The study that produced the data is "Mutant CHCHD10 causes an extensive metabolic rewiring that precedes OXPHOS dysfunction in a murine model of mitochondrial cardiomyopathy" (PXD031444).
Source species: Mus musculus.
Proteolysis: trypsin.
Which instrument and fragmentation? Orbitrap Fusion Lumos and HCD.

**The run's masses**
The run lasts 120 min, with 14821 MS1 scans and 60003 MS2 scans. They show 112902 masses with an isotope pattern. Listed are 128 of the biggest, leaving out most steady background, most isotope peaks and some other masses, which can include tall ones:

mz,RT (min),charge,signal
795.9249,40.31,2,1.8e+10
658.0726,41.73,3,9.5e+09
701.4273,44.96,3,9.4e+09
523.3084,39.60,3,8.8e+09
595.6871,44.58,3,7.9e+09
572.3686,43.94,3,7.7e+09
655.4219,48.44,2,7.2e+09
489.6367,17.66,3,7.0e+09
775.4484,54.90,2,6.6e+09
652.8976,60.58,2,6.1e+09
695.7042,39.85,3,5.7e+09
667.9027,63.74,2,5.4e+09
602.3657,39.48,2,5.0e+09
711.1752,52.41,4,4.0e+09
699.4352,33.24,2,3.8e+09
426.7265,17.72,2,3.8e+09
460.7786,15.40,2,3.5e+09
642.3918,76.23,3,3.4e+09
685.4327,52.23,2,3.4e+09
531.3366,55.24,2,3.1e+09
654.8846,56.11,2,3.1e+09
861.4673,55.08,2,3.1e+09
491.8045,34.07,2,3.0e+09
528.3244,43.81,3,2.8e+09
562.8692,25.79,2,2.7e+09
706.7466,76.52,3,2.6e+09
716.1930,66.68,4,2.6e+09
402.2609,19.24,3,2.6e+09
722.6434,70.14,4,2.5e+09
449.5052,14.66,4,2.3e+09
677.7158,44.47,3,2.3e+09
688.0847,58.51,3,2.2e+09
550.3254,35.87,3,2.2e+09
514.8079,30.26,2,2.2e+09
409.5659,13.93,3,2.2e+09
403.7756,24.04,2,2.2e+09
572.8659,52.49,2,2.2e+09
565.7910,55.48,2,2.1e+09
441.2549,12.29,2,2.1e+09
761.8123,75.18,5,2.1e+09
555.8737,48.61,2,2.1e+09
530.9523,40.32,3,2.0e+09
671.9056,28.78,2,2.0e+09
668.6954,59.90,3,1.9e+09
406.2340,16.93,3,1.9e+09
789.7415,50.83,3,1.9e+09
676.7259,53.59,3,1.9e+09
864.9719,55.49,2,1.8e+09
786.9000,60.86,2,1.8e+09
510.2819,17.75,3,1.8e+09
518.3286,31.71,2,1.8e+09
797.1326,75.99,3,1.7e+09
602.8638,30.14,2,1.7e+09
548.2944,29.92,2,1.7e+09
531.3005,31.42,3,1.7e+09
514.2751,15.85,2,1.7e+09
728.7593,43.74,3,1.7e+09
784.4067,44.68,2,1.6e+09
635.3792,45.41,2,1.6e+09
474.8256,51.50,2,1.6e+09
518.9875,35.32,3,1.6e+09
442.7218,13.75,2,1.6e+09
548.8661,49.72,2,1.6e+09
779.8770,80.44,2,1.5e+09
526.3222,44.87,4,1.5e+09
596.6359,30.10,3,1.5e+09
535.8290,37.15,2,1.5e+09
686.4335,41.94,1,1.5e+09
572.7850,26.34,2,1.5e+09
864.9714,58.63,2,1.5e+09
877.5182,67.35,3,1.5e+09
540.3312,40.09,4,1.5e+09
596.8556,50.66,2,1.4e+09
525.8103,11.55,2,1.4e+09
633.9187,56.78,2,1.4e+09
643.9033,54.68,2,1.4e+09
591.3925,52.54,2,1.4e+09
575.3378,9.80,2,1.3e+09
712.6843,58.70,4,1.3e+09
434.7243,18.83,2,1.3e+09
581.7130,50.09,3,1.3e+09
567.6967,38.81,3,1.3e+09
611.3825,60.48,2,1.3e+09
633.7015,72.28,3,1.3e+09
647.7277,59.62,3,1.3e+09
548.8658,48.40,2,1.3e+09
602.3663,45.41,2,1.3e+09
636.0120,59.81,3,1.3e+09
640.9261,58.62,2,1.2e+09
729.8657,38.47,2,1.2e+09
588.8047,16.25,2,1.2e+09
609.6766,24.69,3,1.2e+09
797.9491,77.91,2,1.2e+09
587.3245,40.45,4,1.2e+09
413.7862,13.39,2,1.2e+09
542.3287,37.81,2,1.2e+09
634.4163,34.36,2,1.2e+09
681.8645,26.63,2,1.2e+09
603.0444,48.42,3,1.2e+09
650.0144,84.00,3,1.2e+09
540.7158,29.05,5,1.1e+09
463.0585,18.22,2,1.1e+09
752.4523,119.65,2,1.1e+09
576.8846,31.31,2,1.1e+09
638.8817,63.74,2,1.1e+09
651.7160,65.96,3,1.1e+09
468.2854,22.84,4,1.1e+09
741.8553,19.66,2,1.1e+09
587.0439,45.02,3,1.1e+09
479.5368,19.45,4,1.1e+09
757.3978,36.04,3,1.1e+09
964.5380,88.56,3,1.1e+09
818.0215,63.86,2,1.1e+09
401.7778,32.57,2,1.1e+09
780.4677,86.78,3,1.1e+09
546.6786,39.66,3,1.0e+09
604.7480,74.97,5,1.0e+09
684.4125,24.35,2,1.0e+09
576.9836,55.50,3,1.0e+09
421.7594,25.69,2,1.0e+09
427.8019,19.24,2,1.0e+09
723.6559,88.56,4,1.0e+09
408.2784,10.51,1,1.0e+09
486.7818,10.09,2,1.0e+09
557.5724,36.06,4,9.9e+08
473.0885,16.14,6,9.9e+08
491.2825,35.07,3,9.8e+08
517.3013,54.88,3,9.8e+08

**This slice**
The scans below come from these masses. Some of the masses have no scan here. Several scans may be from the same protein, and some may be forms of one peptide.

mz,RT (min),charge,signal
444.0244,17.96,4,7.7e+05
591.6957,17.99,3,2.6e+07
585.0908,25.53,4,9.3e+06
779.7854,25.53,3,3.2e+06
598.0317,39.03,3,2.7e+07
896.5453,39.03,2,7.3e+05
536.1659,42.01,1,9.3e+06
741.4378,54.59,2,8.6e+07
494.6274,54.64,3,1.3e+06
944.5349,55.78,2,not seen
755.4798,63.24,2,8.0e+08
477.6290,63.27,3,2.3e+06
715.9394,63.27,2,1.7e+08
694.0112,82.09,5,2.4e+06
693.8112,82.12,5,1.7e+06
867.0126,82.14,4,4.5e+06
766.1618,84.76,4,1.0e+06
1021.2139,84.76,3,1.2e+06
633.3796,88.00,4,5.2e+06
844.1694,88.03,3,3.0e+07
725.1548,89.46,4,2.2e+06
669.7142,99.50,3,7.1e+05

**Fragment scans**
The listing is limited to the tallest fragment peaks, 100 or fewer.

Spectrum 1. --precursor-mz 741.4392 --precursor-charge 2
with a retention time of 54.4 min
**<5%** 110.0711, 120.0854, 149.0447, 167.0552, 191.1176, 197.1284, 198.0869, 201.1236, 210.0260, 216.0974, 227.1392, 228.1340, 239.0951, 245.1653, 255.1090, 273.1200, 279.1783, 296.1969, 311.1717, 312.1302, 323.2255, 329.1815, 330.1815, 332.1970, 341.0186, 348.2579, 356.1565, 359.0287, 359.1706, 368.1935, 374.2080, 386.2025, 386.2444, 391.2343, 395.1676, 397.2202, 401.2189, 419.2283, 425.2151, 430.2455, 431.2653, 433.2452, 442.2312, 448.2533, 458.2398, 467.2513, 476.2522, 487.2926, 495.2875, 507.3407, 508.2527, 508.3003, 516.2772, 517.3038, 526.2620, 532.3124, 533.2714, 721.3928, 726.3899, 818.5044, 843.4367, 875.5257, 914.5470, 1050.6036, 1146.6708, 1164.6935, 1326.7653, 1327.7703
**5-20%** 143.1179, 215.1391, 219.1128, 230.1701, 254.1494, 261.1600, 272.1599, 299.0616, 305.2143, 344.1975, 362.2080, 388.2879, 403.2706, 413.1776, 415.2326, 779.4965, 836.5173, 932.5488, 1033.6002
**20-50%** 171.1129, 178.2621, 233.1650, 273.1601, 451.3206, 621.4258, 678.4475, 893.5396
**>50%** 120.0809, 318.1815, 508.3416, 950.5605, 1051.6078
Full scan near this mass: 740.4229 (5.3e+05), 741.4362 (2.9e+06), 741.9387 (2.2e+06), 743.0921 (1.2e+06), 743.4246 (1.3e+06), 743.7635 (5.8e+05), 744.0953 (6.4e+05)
Peak annotations:
y1 451.3206
y2 508.3416
y3 621.4258
y4 678.4475
y5 779.4965
y6 836.5173
y7 893.5396
y8 950.5605
y9 1051.6078
y10 1164.6935
b2 171.1129
b3 318.1815
b4 431.2653
b5 532.3124
y6-18 818.5044
y7-18 875.5257
y8-18 932.5488
y9-18 1033.6002
y9-18^2 517.3038
y10-18 1146.6708
b10-18 843.4367
a2 143.1179
a4 403.2706
int AF-28 191.1176
int IT-18 197.1284
int TGG-18 198.0869
int IT 215.1391
int TGG 216.0974
int AF 219.1128
int GLG 228.1340
int FI-28 233.1650
int ITG-18 254.1494
int FI 261.1600
int ITG 272.1599
int TGGG 273.1200
int ITGG 329.1815
int AFI 332.1970
int FIT-18 344.1975
int FIT 362.2080
int FITG 419.2283
int AFIT 433.2452
imm. F 120.0809
cleaved tag 305.2143
Peptide matches:
- VAFITGGGTGLGK[+304.2071]	99%
Source protein: 2,4-dienoyl-CoA reductase [(3E)-enoyl-CoA-producing], mitochondrial (Decr1, Q9CQ62)

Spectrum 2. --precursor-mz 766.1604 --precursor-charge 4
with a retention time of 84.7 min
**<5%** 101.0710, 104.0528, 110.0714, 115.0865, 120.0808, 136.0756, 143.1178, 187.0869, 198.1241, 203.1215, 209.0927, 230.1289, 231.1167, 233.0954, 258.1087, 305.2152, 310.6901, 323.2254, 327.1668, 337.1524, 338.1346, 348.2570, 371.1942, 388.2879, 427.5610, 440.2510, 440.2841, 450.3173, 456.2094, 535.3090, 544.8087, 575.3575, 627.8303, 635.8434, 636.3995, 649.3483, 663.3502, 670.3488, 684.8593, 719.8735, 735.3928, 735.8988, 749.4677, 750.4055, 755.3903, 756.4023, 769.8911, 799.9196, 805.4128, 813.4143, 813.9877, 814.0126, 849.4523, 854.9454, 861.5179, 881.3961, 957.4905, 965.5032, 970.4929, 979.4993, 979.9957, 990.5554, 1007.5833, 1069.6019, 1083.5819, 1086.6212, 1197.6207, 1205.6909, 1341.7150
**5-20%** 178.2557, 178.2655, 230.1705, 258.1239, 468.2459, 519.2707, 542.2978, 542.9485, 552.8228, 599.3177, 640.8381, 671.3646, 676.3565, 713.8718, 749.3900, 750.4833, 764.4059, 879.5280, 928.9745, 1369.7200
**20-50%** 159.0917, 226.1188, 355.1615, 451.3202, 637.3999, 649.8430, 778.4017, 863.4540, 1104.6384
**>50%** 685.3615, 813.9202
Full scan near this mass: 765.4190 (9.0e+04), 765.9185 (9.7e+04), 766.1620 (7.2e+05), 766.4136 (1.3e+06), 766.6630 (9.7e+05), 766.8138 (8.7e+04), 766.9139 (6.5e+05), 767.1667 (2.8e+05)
Peak annotations:
y1 451.3202
y2 637.3999
y3 750.4833
y4 879.5280
y5 1007.5833
y6 1104.6384
y6^2 552.8228
y7 1205.6909
b2 575.3575
b8 1083.5819
b8^2 542.2978
b9 1197.6207
b9^2 599.3177
b10^2 649.8430
b11 1369.7200
b11^2 685.3615
b12^2 778.4017
b13^2 813.9202
b14^2 863.4540
b15^2 928.9745
b16^2 979.4993
y2-17^2 310.6901
y4-18 861.5179
y5-17 990.5554
y6-18 1086.6212
b10-18^2 640.8381
b11-18^2 676.3565
b12-17^2 769.8911
b13-17^2 805.4128
b14-17^2 854.9454
b16-18^2 970.4929
a11 1341.7150
int PQ-28 198.1241
int VM-28 203.1215
int PQ 226.1188
int AW-28 230.1289
int VM 231.1167
int MT 233.0954
int QE 258.1087
int AW 258.1239
int TPQ 327.1668
int PQE-18 337.1524
int PQE 355.1615
int QEL 371.1942
int TPQE 456.2094
int PQEL 468.2459
imm. Q 101.0710
imm. M 104.0528
imm. W 159.0917
cleaved tag 305.2152
b16^2 13C 979.9957
Peptide matches:
- [+304.2071]-NRPPGAADNTAWAVMTPQELWK[+304.2071]	99%
Source protein: Clustered mitochondria protein homolog (Cluh, Q5SW19)

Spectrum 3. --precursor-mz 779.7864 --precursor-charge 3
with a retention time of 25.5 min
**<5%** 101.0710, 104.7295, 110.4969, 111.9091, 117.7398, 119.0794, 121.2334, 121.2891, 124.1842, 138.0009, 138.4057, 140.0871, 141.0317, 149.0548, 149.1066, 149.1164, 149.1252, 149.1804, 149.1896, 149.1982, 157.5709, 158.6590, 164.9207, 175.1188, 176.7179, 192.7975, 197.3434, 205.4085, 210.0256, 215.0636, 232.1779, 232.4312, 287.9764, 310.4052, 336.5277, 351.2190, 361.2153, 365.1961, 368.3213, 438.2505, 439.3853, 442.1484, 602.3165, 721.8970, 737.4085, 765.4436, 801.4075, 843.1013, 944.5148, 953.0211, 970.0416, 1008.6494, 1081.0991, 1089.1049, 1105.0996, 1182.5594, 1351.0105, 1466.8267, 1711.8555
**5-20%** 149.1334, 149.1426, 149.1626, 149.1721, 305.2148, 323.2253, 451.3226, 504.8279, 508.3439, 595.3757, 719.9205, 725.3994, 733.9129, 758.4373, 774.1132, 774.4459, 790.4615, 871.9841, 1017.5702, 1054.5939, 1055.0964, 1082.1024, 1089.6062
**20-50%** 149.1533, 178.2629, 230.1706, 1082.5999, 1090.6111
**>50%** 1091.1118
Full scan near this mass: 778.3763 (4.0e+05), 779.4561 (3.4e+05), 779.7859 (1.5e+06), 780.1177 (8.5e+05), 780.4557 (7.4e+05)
Peak annotations:
y1 451.3226
y2 508.3439
y3 595.3757
y4 758.4373
b3 1008.6494
b3^2 504.8279
b7 1466.8267
b7^2 733.9129
b8^2 790.4615
b9^2 871.9841
b7-17^2 725.3994
precursor-17^3 774.1132
cleaved tag 305.2148
precursor-17^3 13C 774.4459
Peptide matches:
- [+304.2071]-K[+304.2071]RDNTNEIYSGK[+304.2071]	99%
Source protein: Integrin beta-1 (Itgb1, P09055)

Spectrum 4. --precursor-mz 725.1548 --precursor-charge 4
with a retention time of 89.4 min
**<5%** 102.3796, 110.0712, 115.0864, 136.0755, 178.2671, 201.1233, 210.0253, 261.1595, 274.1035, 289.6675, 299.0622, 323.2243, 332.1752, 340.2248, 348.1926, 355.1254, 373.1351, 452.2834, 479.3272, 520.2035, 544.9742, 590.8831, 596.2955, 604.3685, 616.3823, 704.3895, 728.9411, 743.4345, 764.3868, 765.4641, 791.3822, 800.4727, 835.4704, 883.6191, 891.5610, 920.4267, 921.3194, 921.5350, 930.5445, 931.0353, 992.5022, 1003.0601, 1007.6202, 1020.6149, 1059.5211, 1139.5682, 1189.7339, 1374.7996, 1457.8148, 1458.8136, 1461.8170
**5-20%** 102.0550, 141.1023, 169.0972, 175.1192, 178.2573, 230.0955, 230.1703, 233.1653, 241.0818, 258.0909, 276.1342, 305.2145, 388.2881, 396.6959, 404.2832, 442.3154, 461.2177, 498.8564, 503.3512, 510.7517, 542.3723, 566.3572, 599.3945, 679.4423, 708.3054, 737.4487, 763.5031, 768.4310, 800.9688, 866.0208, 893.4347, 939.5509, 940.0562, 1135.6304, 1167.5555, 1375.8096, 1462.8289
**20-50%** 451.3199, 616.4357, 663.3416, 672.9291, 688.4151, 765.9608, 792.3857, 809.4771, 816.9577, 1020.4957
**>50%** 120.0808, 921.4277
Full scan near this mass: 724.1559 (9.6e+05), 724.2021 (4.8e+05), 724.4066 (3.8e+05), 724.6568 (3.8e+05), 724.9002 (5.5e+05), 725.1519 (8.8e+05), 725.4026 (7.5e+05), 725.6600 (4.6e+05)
Peak annotations:
y1 451.3199
y2 883.6191
y2^2 442.3154
y3^2 498.8564
y4^2 542.3723
y5^2 599.3945
y6^2 672.9291
y7^2 737.4487
y8^2 765.9608
y9^2 809.4771
y10^2 866.0208
y11^2 939.5509
b1 452.2834
b4 663.3416
b5 792.3857
b6 921.4277
b7 1020.4957
b8 1167.5555
y5-17^2 590.8831
y7-17^2 728.9411
y9-18^2 800.4727
y9-17^2 800.9688
y11-18^2 930.5445
y11-17^2 931.0353
a5 764.3868
a6 893.4347
a7 992.5022
a8 1139.5682
int LS 201.1233
int FL-28 233.1653
int FL 261.1595
int SGE 274.1035
int FLS 348.1926
int GGEE 373.1351
imm. E 102.0550
imm. F 120.0808
cleaved tag 305.2145
y11^2 13C 940.0562
Peptide matches:
- [+304.2071]-FD[-18.0106]GGEEVFLSGEFNSLK[+304.2071]K[+304.2071]	85%
Source protein: 2,4-dienoyl-CoA reductase [(3E)-enoyl-CoA-producing], mitochondrial (Decr1, Q9CQ62)

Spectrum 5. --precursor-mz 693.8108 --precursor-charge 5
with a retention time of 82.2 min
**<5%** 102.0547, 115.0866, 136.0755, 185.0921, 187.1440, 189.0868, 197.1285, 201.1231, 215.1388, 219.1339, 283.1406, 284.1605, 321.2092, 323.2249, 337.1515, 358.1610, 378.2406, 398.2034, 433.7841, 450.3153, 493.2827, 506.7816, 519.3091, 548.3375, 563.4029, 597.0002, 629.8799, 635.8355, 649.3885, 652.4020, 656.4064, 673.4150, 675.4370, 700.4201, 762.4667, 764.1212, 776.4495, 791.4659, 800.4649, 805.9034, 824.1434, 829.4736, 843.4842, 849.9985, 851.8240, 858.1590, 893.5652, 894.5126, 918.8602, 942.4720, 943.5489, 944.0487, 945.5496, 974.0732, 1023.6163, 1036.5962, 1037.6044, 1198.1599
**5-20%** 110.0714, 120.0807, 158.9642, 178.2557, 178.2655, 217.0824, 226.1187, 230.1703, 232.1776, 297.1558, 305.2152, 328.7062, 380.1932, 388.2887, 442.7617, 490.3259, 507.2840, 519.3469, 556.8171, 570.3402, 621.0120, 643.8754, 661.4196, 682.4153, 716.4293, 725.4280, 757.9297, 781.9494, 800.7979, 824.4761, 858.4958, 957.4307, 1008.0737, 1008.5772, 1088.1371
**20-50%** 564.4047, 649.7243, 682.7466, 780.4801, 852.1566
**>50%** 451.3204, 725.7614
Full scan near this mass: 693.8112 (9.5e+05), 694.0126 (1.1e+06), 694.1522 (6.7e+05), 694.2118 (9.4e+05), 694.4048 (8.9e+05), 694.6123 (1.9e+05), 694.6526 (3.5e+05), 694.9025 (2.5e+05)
Peak annotations:
y1 451.3204
y2 564.4047
y4 780.4801
y5 893.5652
y16^3 829.4736
b2^2 433.7841
b3^2 490.3259
b4^2 570.3402
b5^2 643.8754
b6^2 700.4201
b7^2 757.9297
b8^2 974.0732
b8^3 649.7243
b9^2 1023.6163
b9^3 682.7466
b10^2 1088.1371
b10^3 725.7614
b12^3 800.7979
b13^3 824.4761
b14^3 858.1590
y3-18 675.4370
y4-18 762.4667
int TI-28 187.1440
int SE-28 189.0868
int TI-18 197.1285
int IS 201.1231
int TI 215.1388
int SE 217.0824
int PQ 226.1187
int PQA 297.1558
int PQAT 398.2034
int DK[+304.2071] 548.3375
int LDK[+304.2071] 661.4196
int DK[+304.2071]VE 776.4495
imm. E 102.0547
imm. F 120.0807
cleaved tag 305.2152
b14^3 13C 858.4958
Peptide matches:
- [+304.2071]-EK[+304.2071]LC[+57.0215]FLDK[+304.2071]VEPQATISEIK[+304.2071]	99%
Source protein: Very-long-chain enoyl-CoA reductase (Tecr, Q9CY27)

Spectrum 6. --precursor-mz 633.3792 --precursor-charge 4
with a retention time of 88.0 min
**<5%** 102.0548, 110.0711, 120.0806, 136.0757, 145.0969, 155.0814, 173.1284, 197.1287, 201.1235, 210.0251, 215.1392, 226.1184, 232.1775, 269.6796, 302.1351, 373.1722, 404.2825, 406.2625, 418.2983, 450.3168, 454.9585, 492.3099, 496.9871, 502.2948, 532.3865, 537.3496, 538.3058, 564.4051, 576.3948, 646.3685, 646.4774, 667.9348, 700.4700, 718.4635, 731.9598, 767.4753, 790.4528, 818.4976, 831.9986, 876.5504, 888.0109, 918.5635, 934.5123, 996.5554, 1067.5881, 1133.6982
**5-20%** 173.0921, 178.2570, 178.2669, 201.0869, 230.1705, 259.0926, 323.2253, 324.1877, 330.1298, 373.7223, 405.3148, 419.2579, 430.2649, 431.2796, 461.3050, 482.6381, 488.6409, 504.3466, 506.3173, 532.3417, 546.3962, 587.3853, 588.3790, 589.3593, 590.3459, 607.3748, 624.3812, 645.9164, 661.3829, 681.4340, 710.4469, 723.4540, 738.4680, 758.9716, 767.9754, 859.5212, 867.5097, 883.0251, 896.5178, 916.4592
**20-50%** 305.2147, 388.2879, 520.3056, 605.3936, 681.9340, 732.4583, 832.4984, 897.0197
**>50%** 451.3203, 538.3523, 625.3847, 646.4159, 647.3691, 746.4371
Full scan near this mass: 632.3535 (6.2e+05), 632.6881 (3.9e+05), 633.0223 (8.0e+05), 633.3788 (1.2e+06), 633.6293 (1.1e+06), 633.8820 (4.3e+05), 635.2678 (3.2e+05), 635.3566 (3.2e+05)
Peak annotations:
y1 451.3203
y2 538.3523
y2^2 269.6796
y3 625.3847
y4 738.4680
y5 867.5097
y6 996.5554
y7 1067.5881
b1 419.2579
b2 532.3417
b3 647.3691
b4 746.4371
b5 859.5212
b6^2 646.4159
b7^2 681.9340
b8^2 732.4583
b9^2 767.9754
b10^2 832.4984
b11^2 897.0197
y3-18 607.3748
b8-18^2 723.4540
b9-18^2 758.9716
b11-18^2 888.0109
a2 504.3466
int AT-28 145.0969
int AT-18 155.0814
int AT 173.0921
int IS-28 173.1284
int AE 201.0869
int IS 201.1235
int EE 259.0926
int TAE 302.1351
int AEE 330.1298
int ATAE 373.1722
int LK[+304.2071] 546.3962
int K[+304.2071]AT-18 587.3853
int K[+304.2071]AT 605.3936
imm. E 102.0548
cleaved tag 305.2147
Peptide matches:
- [+304.2071]-NIDVLK[+304.2071]ATAEEISSK[+304.2071]	99%
Source protein: 2,4-dienoyl-CoA reductase [(3E)-enoyl-CoA-producing], mitochondrial (Decr1, Q9CQ62)

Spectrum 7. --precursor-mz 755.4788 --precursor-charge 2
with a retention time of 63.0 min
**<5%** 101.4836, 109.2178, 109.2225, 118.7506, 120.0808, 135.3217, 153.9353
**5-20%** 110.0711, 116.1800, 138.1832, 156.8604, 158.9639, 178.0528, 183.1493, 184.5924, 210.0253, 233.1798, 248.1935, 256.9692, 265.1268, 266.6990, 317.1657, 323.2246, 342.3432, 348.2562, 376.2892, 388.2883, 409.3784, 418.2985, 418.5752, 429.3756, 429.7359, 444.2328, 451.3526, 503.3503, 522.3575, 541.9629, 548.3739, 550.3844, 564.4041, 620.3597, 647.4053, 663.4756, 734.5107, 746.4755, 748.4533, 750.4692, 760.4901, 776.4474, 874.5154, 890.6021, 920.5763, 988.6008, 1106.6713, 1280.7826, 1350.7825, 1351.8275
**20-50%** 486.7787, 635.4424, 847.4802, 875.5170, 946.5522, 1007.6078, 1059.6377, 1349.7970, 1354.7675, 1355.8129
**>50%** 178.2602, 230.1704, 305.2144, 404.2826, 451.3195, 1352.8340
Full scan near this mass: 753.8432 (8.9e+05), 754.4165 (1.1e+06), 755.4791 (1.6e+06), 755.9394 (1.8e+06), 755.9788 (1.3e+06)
Peak annotations:
y1 451.3195
y2 522.3575
y3 635.4424
y4 750.4692
y6 920.5763
y7 1007.6078
y8 1106.6713
b1 404.2826
b2 503.3503
b4 647.4053
b5 760.4901
b6 875.5170
b7 988.6008
b8 1059.6377
a1 376.2892
precursor-18^2 746.4755
cleaved tag 305.2144
Peptide matches:
- [+304.2071]-VVSGIDLAK[+304.2071]	99%
Source protein: E3 ubiquitin-protein ligase NEDD4-like (Nedd4l, Q8CFI0)
Apparently also in the isolation window: [+304.2071]-LSDGVAVLK[+304.2071] (2+), giving y2 564.4041, b3 620.3597, y3 663.4756, y4 734.5107, b5 776.4474, b6 847.4802, y6 890.6021, b7 946.5522

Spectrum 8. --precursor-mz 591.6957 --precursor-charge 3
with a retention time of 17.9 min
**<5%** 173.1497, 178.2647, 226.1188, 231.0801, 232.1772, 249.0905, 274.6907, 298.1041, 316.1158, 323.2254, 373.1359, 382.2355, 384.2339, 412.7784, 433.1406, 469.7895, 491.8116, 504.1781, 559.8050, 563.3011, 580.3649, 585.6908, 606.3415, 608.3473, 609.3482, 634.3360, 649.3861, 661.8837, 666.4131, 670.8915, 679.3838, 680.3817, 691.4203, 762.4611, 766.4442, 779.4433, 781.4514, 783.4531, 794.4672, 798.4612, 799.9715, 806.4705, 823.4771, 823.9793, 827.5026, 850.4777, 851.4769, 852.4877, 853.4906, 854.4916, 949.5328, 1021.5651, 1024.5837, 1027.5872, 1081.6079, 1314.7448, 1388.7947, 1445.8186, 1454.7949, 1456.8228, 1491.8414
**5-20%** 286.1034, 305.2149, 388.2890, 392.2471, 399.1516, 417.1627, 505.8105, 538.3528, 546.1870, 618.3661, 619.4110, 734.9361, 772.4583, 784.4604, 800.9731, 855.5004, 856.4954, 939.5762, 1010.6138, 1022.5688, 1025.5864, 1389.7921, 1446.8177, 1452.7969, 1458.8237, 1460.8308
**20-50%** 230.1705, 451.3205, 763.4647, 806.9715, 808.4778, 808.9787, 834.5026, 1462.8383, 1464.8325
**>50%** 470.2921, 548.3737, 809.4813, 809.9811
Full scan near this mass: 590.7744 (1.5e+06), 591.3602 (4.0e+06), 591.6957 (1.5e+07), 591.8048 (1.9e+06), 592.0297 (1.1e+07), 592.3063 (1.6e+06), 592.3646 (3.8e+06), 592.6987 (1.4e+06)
Peak annotations:
y1 451.3205
y2 538.3528
y3 666.4131
y4 763.4647
y4^2 382.2355
y5 834.5026
y6 949.5328
y7^2 691.4203
b1 392.2471
b2^2 412.7784
b3 939.5762
b3^2 470.2921
b4 1010.6138
b4^2 505.8105
b6^2 618.3661
b7^2 661.8837
y3-17 649.3861
precursor-18^3 585.6908
cleaved tag 305.2149
Peptide matches:
- [+304.2071]-SK[+304.2071]DAPQSK[+304.2071]	99%
Source protein: 2,4-dienoyl-CoA reductase [(3E)-enoyl-CoA-producing], mitochondrial (Decr1, Q9CQ62)

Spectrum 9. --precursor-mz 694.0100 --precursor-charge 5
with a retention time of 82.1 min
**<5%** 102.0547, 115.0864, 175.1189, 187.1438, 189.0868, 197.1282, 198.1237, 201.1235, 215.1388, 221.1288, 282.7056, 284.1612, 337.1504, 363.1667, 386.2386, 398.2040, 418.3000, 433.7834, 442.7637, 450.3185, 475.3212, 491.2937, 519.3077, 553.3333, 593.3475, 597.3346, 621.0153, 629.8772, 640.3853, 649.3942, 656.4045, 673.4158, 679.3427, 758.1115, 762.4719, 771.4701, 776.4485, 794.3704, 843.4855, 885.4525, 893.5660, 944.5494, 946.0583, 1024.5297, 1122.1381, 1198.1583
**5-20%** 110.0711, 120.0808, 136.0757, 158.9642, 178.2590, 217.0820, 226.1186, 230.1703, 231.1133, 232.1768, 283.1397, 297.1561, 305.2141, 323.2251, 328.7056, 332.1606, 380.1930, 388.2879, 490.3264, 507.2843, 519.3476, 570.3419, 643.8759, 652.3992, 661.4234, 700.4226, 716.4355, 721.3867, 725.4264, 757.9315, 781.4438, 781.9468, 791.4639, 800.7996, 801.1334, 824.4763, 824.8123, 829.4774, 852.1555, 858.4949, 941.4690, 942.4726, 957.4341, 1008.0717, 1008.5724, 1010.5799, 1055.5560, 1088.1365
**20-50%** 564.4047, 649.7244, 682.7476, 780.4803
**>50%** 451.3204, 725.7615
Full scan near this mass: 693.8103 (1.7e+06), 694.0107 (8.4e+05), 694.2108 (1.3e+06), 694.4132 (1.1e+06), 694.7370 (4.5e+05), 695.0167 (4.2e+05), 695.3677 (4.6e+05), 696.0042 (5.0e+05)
Peak annotations:
y1 451.3204
y2 564.4047
y2^2 282.7056
y4 780.4803
y5 893.5660
b2^2 433.7834
b3^2 490.3264
b4^2 570.3419
b5^2 643.8759
b6^2 700.4226
b7^2 757.9315
b8^3 649.7244
b9^3 682.7476
b10^2 1088.1365
b10^3 725.7615
b11^3 758.1115
b12^3 800.7996
b13^3 824.4763
y4-18 762.4719
int TI-28 187.1438
int SE-28 189.0868
int TI-18 197.1282
int PQ-28 198.1237
int IS 201.1235
int TI 215.1388
int SE 217.0820
int PQ 226.1186
int PQA 297.1561
int PQAT 398.2040
int LDK[+304.2071] 661.4234
int DK[+304.2071]VE 776.4485
imm. E 102.0547
imm. F 120.0808
cleaved tag 305.2141
b12^3 13C 801.1334
b13^3 13C 824.8123
Peptide matches:
- [+304.2071]-EK[+304.2071]LC[+57.0215]FLDK[+304.2071]VEPQATISEIK[+304.2071] via the M+1 peak	95%
Source protein: Very-long-chain enoyl-CoA reductase (Tecr, Q9CY27)

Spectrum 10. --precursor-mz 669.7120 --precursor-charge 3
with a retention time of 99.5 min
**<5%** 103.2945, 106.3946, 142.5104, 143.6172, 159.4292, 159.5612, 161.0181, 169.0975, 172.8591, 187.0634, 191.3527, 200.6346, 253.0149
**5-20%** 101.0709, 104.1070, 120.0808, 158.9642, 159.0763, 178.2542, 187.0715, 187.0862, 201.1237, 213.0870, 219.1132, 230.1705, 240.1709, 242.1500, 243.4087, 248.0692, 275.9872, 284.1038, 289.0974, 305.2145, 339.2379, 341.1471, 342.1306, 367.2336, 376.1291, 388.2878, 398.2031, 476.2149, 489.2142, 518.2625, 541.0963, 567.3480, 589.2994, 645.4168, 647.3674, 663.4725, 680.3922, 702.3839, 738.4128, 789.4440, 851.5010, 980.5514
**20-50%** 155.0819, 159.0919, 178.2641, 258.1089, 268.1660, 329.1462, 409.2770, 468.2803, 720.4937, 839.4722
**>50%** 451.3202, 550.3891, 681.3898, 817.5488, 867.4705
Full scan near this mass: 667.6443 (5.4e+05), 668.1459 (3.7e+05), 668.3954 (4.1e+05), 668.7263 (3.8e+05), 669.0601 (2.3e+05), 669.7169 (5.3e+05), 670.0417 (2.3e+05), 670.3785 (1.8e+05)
Peak annotations:
y1 451.3202
y2 550.3891
y3 663.4725
y4 720.4937
y5 817.5488
y5^2 409.2770
b2 187.0715
b3 258.1089
b4 329.1462
b5 476.2149
b6 589.2994
b7 702.3839
a2 159.0763
int IPG 268.1660
int PGLV 367.2336
int SC[+57.0215]Q 376.1291
int LSC[+57.0215]Q 489.2142
imm. Q 101.0709
imm. F 120.0808
cleaved tag 305.2145
Peptide matches:
- DAAAFLLSC[+57.0215]QIPGLVK[+304.2071]	99%
Source protein: Clustered mitochondria protein homolog (Cluh, Q5SW19)

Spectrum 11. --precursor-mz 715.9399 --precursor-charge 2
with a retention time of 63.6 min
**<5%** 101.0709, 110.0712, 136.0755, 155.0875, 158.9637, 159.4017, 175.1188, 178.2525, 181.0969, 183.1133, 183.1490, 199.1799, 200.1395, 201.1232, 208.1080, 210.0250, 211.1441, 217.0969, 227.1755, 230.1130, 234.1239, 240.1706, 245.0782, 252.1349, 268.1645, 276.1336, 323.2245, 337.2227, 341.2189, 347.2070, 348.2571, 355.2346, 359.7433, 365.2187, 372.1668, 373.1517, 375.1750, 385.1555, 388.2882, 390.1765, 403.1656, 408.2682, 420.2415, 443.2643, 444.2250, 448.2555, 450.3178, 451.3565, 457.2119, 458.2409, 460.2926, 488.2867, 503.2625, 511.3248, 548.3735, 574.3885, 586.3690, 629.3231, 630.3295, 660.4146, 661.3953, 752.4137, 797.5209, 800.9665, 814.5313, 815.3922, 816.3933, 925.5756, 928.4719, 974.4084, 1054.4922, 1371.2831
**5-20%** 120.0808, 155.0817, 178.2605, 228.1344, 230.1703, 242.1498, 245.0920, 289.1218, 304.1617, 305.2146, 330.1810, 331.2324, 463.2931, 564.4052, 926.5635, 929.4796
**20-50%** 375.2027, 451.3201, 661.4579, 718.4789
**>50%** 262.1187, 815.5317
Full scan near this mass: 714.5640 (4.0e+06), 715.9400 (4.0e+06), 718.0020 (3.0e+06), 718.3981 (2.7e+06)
Peak annotations:
y1 451.3201
y2 564.4052
y3 661.4579
y4 718.4789
y5 815.5317
y5^2 408.2682
b2 262.1187
b3 375.2027
b4 488.2867
y6-17 926.5635
b2-17 245.0920
b7-18 752.4137
a2 234.1239
a3 347.2070
a4 460.2926
int PG 155.0817
int PI-28 183.1490
int II-28 199.1799
int NI-28 200.1395
int PI 211.1441
int II 227.1755
int NI 228.1344
int IQ 242.1498
int PGP 252.1349
int GPI 268.1645
int NII 341.2189
int IIQ 355.2346
int PGPI 365.2187
imm. Q 101.0709
imm. F 120.0808
cleaved tag 305.2146
Peptide matches:
- FNIIQPGPIK[+304.2071]	99%
Source protein: 2,4-dienoyl-CoA reductase [(3E)-enoyl-CoA-producing], mitochondrial (Decr1, Q9CQ62)

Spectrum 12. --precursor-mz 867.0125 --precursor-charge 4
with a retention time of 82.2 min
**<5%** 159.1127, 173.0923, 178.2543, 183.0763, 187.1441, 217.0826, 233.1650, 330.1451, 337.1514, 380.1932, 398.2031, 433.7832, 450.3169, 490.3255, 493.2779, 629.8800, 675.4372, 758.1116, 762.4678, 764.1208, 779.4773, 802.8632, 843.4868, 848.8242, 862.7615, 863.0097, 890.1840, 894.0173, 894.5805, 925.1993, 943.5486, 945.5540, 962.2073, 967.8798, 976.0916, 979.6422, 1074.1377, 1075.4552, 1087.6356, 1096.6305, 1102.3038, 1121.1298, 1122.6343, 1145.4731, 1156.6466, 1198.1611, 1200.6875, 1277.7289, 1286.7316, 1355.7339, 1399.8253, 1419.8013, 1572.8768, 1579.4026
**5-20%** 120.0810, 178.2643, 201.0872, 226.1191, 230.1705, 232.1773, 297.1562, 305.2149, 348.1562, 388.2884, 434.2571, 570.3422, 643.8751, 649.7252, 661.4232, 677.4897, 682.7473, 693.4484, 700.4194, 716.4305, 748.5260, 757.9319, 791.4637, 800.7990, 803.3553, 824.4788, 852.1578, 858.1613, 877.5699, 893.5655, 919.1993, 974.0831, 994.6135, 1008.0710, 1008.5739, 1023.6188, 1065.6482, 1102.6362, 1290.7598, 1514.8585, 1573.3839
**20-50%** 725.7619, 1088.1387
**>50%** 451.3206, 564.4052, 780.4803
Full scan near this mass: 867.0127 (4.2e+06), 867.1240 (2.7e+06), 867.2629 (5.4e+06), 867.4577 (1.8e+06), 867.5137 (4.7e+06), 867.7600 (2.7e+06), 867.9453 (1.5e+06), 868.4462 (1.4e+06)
Same neutral mass as scan 5, in a different charge state and at about the same time. The peaks in common include that scan's b10^3, b12^3, b13^3, b14^3, y1, y2, y4 and y5.
Peak annotations:
y1 451.3206
y2 564.4052
y3 693.4484
y4 780.4803
y5 893.5655
y6 994.6135
y7 1065.6482
y9 1290.7598
y10 1419.8013
y12^2 976.0916
b1 434.2571
b2^2 433.7832
b3 979.6422
b3^2 490.3255
b4^2 570.3422
b5^2 643.8751
b6 1399.8253
b6^2 700.4194
b7 1514.8585
b7^2 757.9319
b8^2 974.0831
b8^3 649.7252
b9^2 1023.6188
b9^3 682.7473
b10^2 1088.1387
b10^3 725.7619
b11^3 758.1116
b12^2 1200.6875
b12^3 800.7990
b13^3 824.4788
b14^3 858.1613
b17^3 967.8798
y3-18 675.4372
y4-18 762.4678
b14-18^2 1277.7289
precursor-17^4 862.7615
int AT 173.0923
int SE 217.0826
int PQ 226.1191
int PQA 297.1562
int PQAT 398.2031
int LDK[+304.2071] 661.4232
imm. F 120.0810
cleaved tag 305.2149
precursor-17^4 13C 863.0097
Peptide matches:
- [+304.2071]-EK[+304.2071]LC[+57.0215]FLDK[+304.2071]VEPQATISEIK[+304.2071]	99%
Source protein: Very-long-chain enoyl-CoA reductase (Tecr, Q9CY27)

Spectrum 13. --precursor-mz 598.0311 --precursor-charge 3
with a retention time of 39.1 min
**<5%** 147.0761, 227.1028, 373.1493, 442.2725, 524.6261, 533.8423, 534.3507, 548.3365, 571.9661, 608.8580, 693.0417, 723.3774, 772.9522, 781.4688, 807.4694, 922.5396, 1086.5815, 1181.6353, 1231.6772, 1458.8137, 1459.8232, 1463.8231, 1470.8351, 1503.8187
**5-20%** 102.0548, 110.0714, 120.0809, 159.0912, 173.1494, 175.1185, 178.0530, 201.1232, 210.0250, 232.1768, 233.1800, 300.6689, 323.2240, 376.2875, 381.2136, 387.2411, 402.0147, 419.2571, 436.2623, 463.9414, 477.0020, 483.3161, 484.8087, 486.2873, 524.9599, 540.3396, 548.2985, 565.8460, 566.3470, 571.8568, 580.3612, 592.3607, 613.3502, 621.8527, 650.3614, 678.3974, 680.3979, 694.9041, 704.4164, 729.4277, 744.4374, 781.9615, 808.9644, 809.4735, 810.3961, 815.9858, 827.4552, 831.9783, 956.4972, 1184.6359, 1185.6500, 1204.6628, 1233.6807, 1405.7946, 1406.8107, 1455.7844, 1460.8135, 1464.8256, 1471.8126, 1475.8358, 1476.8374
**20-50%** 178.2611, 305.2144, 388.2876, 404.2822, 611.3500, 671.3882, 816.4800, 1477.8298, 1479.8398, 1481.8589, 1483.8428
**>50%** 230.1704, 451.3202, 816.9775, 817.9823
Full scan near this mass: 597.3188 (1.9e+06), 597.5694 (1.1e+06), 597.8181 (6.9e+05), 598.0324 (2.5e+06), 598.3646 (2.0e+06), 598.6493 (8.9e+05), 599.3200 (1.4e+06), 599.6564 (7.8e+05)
Peak annotations:
y1 451.3202
y2 566.3470
y4 827.4552
y5 956.4972
y6^2 694.9041
b1 404.2822
b3^2 483.3161
b4^2 540.3396
b6^2 671.3882
y2-18 548.3365
a1 376.2875
precursor-17^3 592.3607
imm. E 102.0548
imm. F 120.0809
cleaved tag 305.2144
Peptide matches:
- [+304.2071]-VK[+304.2071]ENFDK[+304.2071]	99%
Source protein: Retinol-binding protein 4 (Rbp4, Q00724)

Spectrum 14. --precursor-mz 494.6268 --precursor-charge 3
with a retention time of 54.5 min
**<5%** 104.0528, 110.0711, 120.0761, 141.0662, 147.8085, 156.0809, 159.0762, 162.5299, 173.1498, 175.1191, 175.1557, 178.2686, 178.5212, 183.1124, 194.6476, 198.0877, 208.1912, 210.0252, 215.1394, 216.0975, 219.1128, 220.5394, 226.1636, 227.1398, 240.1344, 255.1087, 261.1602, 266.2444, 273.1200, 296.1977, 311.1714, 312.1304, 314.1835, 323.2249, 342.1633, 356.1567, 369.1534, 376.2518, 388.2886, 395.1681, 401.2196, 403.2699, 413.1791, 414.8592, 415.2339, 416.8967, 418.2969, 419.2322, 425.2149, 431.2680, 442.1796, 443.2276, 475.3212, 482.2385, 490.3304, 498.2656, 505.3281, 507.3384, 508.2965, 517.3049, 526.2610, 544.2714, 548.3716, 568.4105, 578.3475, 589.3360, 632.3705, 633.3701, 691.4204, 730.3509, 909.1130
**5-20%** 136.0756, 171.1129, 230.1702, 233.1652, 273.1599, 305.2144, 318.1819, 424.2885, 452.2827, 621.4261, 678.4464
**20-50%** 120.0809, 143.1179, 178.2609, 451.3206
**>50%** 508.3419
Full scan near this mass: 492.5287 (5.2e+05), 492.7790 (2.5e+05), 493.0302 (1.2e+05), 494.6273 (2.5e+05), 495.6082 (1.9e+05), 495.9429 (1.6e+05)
Same neutral mass as scan 1, in a different charge state and at about the same time. Recurring here: that scan's b2, b3, b4, y1, y2, y3 and y4.
Peak annotations:
y1 451.3206
y1^2 226.1636
y2 508.3419
y3 621.4261
y4 678.4464
b2 171.1129
b3 318.1819
b4 431.2680
b6 589.3360
y2-18 490.3304
y9-18^2 517.3049
a2 143.1179
a4 403.2699
int TG-18 141.0662
int TG 159.0762
int TGG-18 198.0877
int IT 215.1394
int TGG 216.0975
int AF 219.1128
int FI-28 233.1652
int FI 261.1602
int TGGG 273.1200
int FITG 419.2322
imm. F 120.0809
cleaved tag 305.2144
Peptide matches:
- VAFITGGGTGLGK[+304.2071]	99%
Source protein: 2,4-dienoyl-CoA reductase [(3E)-enoyl-CoA-producing], mitochondrial (Decr1, Q9CQ62)

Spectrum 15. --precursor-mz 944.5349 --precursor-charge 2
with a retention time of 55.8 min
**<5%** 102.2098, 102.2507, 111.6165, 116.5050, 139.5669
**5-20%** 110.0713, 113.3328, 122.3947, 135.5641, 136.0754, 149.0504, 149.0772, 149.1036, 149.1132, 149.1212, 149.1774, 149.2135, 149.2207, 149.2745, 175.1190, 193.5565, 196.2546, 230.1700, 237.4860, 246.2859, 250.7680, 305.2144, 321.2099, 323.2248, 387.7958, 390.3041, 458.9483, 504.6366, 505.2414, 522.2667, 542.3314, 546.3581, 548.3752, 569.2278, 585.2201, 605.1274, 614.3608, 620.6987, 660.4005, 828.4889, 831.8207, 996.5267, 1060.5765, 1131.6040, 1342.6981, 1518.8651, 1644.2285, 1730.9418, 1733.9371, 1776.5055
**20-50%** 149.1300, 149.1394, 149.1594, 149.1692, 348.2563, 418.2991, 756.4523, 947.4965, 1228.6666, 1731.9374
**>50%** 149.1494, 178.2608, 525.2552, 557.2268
Peak annotations:
y1 175.1190
y4 522.2667
y9 947.4965
y10 1060.5765
y11 1131.6040
y12 1228.6666
y13 1342.6981
b1 418.2991
b2 546.3581
b3 660.4005
b5 828.4889
y4-17 505.2414
a1 390.3041
imm. Y 136.0754
cleaved tag 305.2144
Peptide matches:
- [+304.2071]-LQNPAITGPAVPYSR	99%
Source protein: E3 ubiquitin-protein ligase NEDD4-like (Nedd4l, Q8CFI0)

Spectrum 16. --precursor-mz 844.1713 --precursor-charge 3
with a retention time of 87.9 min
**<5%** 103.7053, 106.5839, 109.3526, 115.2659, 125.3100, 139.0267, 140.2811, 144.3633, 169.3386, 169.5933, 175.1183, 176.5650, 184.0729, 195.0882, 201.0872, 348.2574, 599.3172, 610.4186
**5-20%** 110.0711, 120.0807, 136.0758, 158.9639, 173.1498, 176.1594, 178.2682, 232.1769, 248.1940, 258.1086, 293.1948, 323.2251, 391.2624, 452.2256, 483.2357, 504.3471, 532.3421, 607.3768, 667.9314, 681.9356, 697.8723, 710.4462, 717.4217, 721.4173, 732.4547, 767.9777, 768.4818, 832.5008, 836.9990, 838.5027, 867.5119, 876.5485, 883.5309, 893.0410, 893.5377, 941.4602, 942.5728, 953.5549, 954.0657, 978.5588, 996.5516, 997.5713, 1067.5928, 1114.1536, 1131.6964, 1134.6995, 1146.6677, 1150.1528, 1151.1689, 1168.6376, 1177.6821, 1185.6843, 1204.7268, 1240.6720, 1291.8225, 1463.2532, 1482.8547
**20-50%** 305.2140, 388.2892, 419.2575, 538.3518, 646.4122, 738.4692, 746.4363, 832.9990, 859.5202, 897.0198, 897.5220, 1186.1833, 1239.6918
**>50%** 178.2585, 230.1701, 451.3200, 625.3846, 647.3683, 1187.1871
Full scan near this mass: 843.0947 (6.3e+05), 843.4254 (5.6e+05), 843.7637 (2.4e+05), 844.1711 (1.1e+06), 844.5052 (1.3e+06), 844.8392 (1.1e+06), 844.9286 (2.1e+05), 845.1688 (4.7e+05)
The same neutral mass as scan 6, in a different charge state and at about the same time. Shared peaks include that scan's b11^2, y1, y2, y3, y4, y5, y6 and y7.
Peak annotations:
y1 451.3200
y2 538.3518
y3 625.3846
y4 738.4692
y5 867.5119
y6 996.5516
y7 1067.5928
y8 1168.6376
y11^2 893.0410
y12^2 942.5728
b1 419.2575
b2 532.3421
b3 647.3683
b4 746.4363
b5 859.5202
b6 1291.8225
b6^2 646.4122
b7^2 681.9356
b8^2 732.4547
b9^2 767.9777
b10^2 832.5008
b11^2 897.0198
b12^2 953.5549
y3-18 607.3768
a1 391.2624
a2 504.3471
int AE 201.0872
cleaved tag 305.2140
b9^2 13C 768.4818
b10^2 13C 832.9990
y11^2 13C 893.5377
b11^2 13C 897.5220
Peptide matches:
- [+304.2071]-NIDVLK[+304.2071]ATAEEISSK[+304.2071]	99%
Source protein: 2,4-dienoyl-CoA reductase [(3E)-enoyl-CoA-producing], mitochondrial (Decr1, Q9CQ62)

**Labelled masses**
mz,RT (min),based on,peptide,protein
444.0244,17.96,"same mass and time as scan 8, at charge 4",[+304.2071]-SK[+304.2071]DAPQSK[+304.2071],Decr1
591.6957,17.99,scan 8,[+304.2071]-SK[+304.2071]DAPQSK[+304.2071],Decr1
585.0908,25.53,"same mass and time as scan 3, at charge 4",[+304.2071]-K[+304.2071]RDNTNEIYSGK[+304.2071],Itgb1
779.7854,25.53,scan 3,[+304.2071]-K[+304.2071]RDNTNEIYSGK[+304.2071],Itgb1
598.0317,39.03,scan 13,[+304.2071]-VK[+304.2071]ENFDK[+304.2071],Rbp4
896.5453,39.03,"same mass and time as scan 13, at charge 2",[+304.2071]-VK[+304.2071]ENFDK[+304.2071],Rbp4
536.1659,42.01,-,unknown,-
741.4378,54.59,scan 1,VAFITGGGTGLGK[+304.2071],Decr1
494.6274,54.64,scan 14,VAFITGGGTGLGK[+304.2071],Decr1
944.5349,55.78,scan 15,[+304.2071]-LQNPAITGPAVPYSR,Nedd4l
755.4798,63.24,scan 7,[+304.2071]-VVSGIDLAK[+304.2071],Nedd4l
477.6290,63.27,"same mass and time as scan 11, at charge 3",FNIIQPGPIK[+304.2071],Decr1
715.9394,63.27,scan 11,FNIIQPGPIK[+304.2071],Decr1
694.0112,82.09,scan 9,[+304.2071]-EK[+304.2071]LC[+57.0215]FLDK[+304.2071]VEPQATISEIK[+304.2071] via the M+1 peak,Tecr
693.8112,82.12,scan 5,[+304.2071]-EK[+304.2071]LC[+57.0215]FLDK[+304.2071]VEPQATISEIK[+304.2071],Tecr
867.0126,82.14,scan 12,[+304.2071]-EK[+304.2071]LC[+57.0215]FLDK[+304.2071]VEPQATISEIK[+304.2071],Tecr
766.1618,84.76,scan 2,[+304.2071]-NRPPGAADNTAWAVMTPQELWK[+304.2071],Cluh
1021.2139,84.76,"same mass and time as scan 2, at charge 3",[+304.2071]-NRPPGAADNTAWAVMTPQELWK[+304.2071],Cluh
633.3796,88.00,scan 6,[+304.2071]-NIDVLK[+304.2071]ATAEEISSK[+304.2071],Decr1
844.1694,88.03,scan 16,[+304.2071]-NIDVLK[+304.2071]ATAEEISSK[+304.2071],Decr1
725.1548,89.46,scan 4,[+304.2071]-FD[-18.0106]GGEEVFLSGEFNSLK[+304.2071]K[+304.2071],Decr1
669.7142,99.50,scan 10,DAAAFLLSC[+57.0215]QIPGLVK[+304.2071],Cluh

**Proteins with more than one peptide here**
- Scans 1, 4, 6, 8, 11, 14 and 16: 5 peptides of 2,4-dienoyl-CoA reductase [(3E)-enoyl-CoA-producing], mitochondrial (Decr1, Q9CQ62). These scans cover residues 35-42, 61-73, 92-106, 235-244 and 299-316 of its 335 residues.
- Scans 2 and 10: 2 peptides of Clustered mitochondria protein homolog (Cluh, Q5SW19). These scans cover residues 747-762 and 877-898 of its 1315 residues.
- Scans 7 and 15: 2 peptides of E3 ubiquitin-protein ligase NEDD4-like (Nedd4l, Q8CFI0). These scans cover residues 54-62 and 610-624 of its 1004 residues.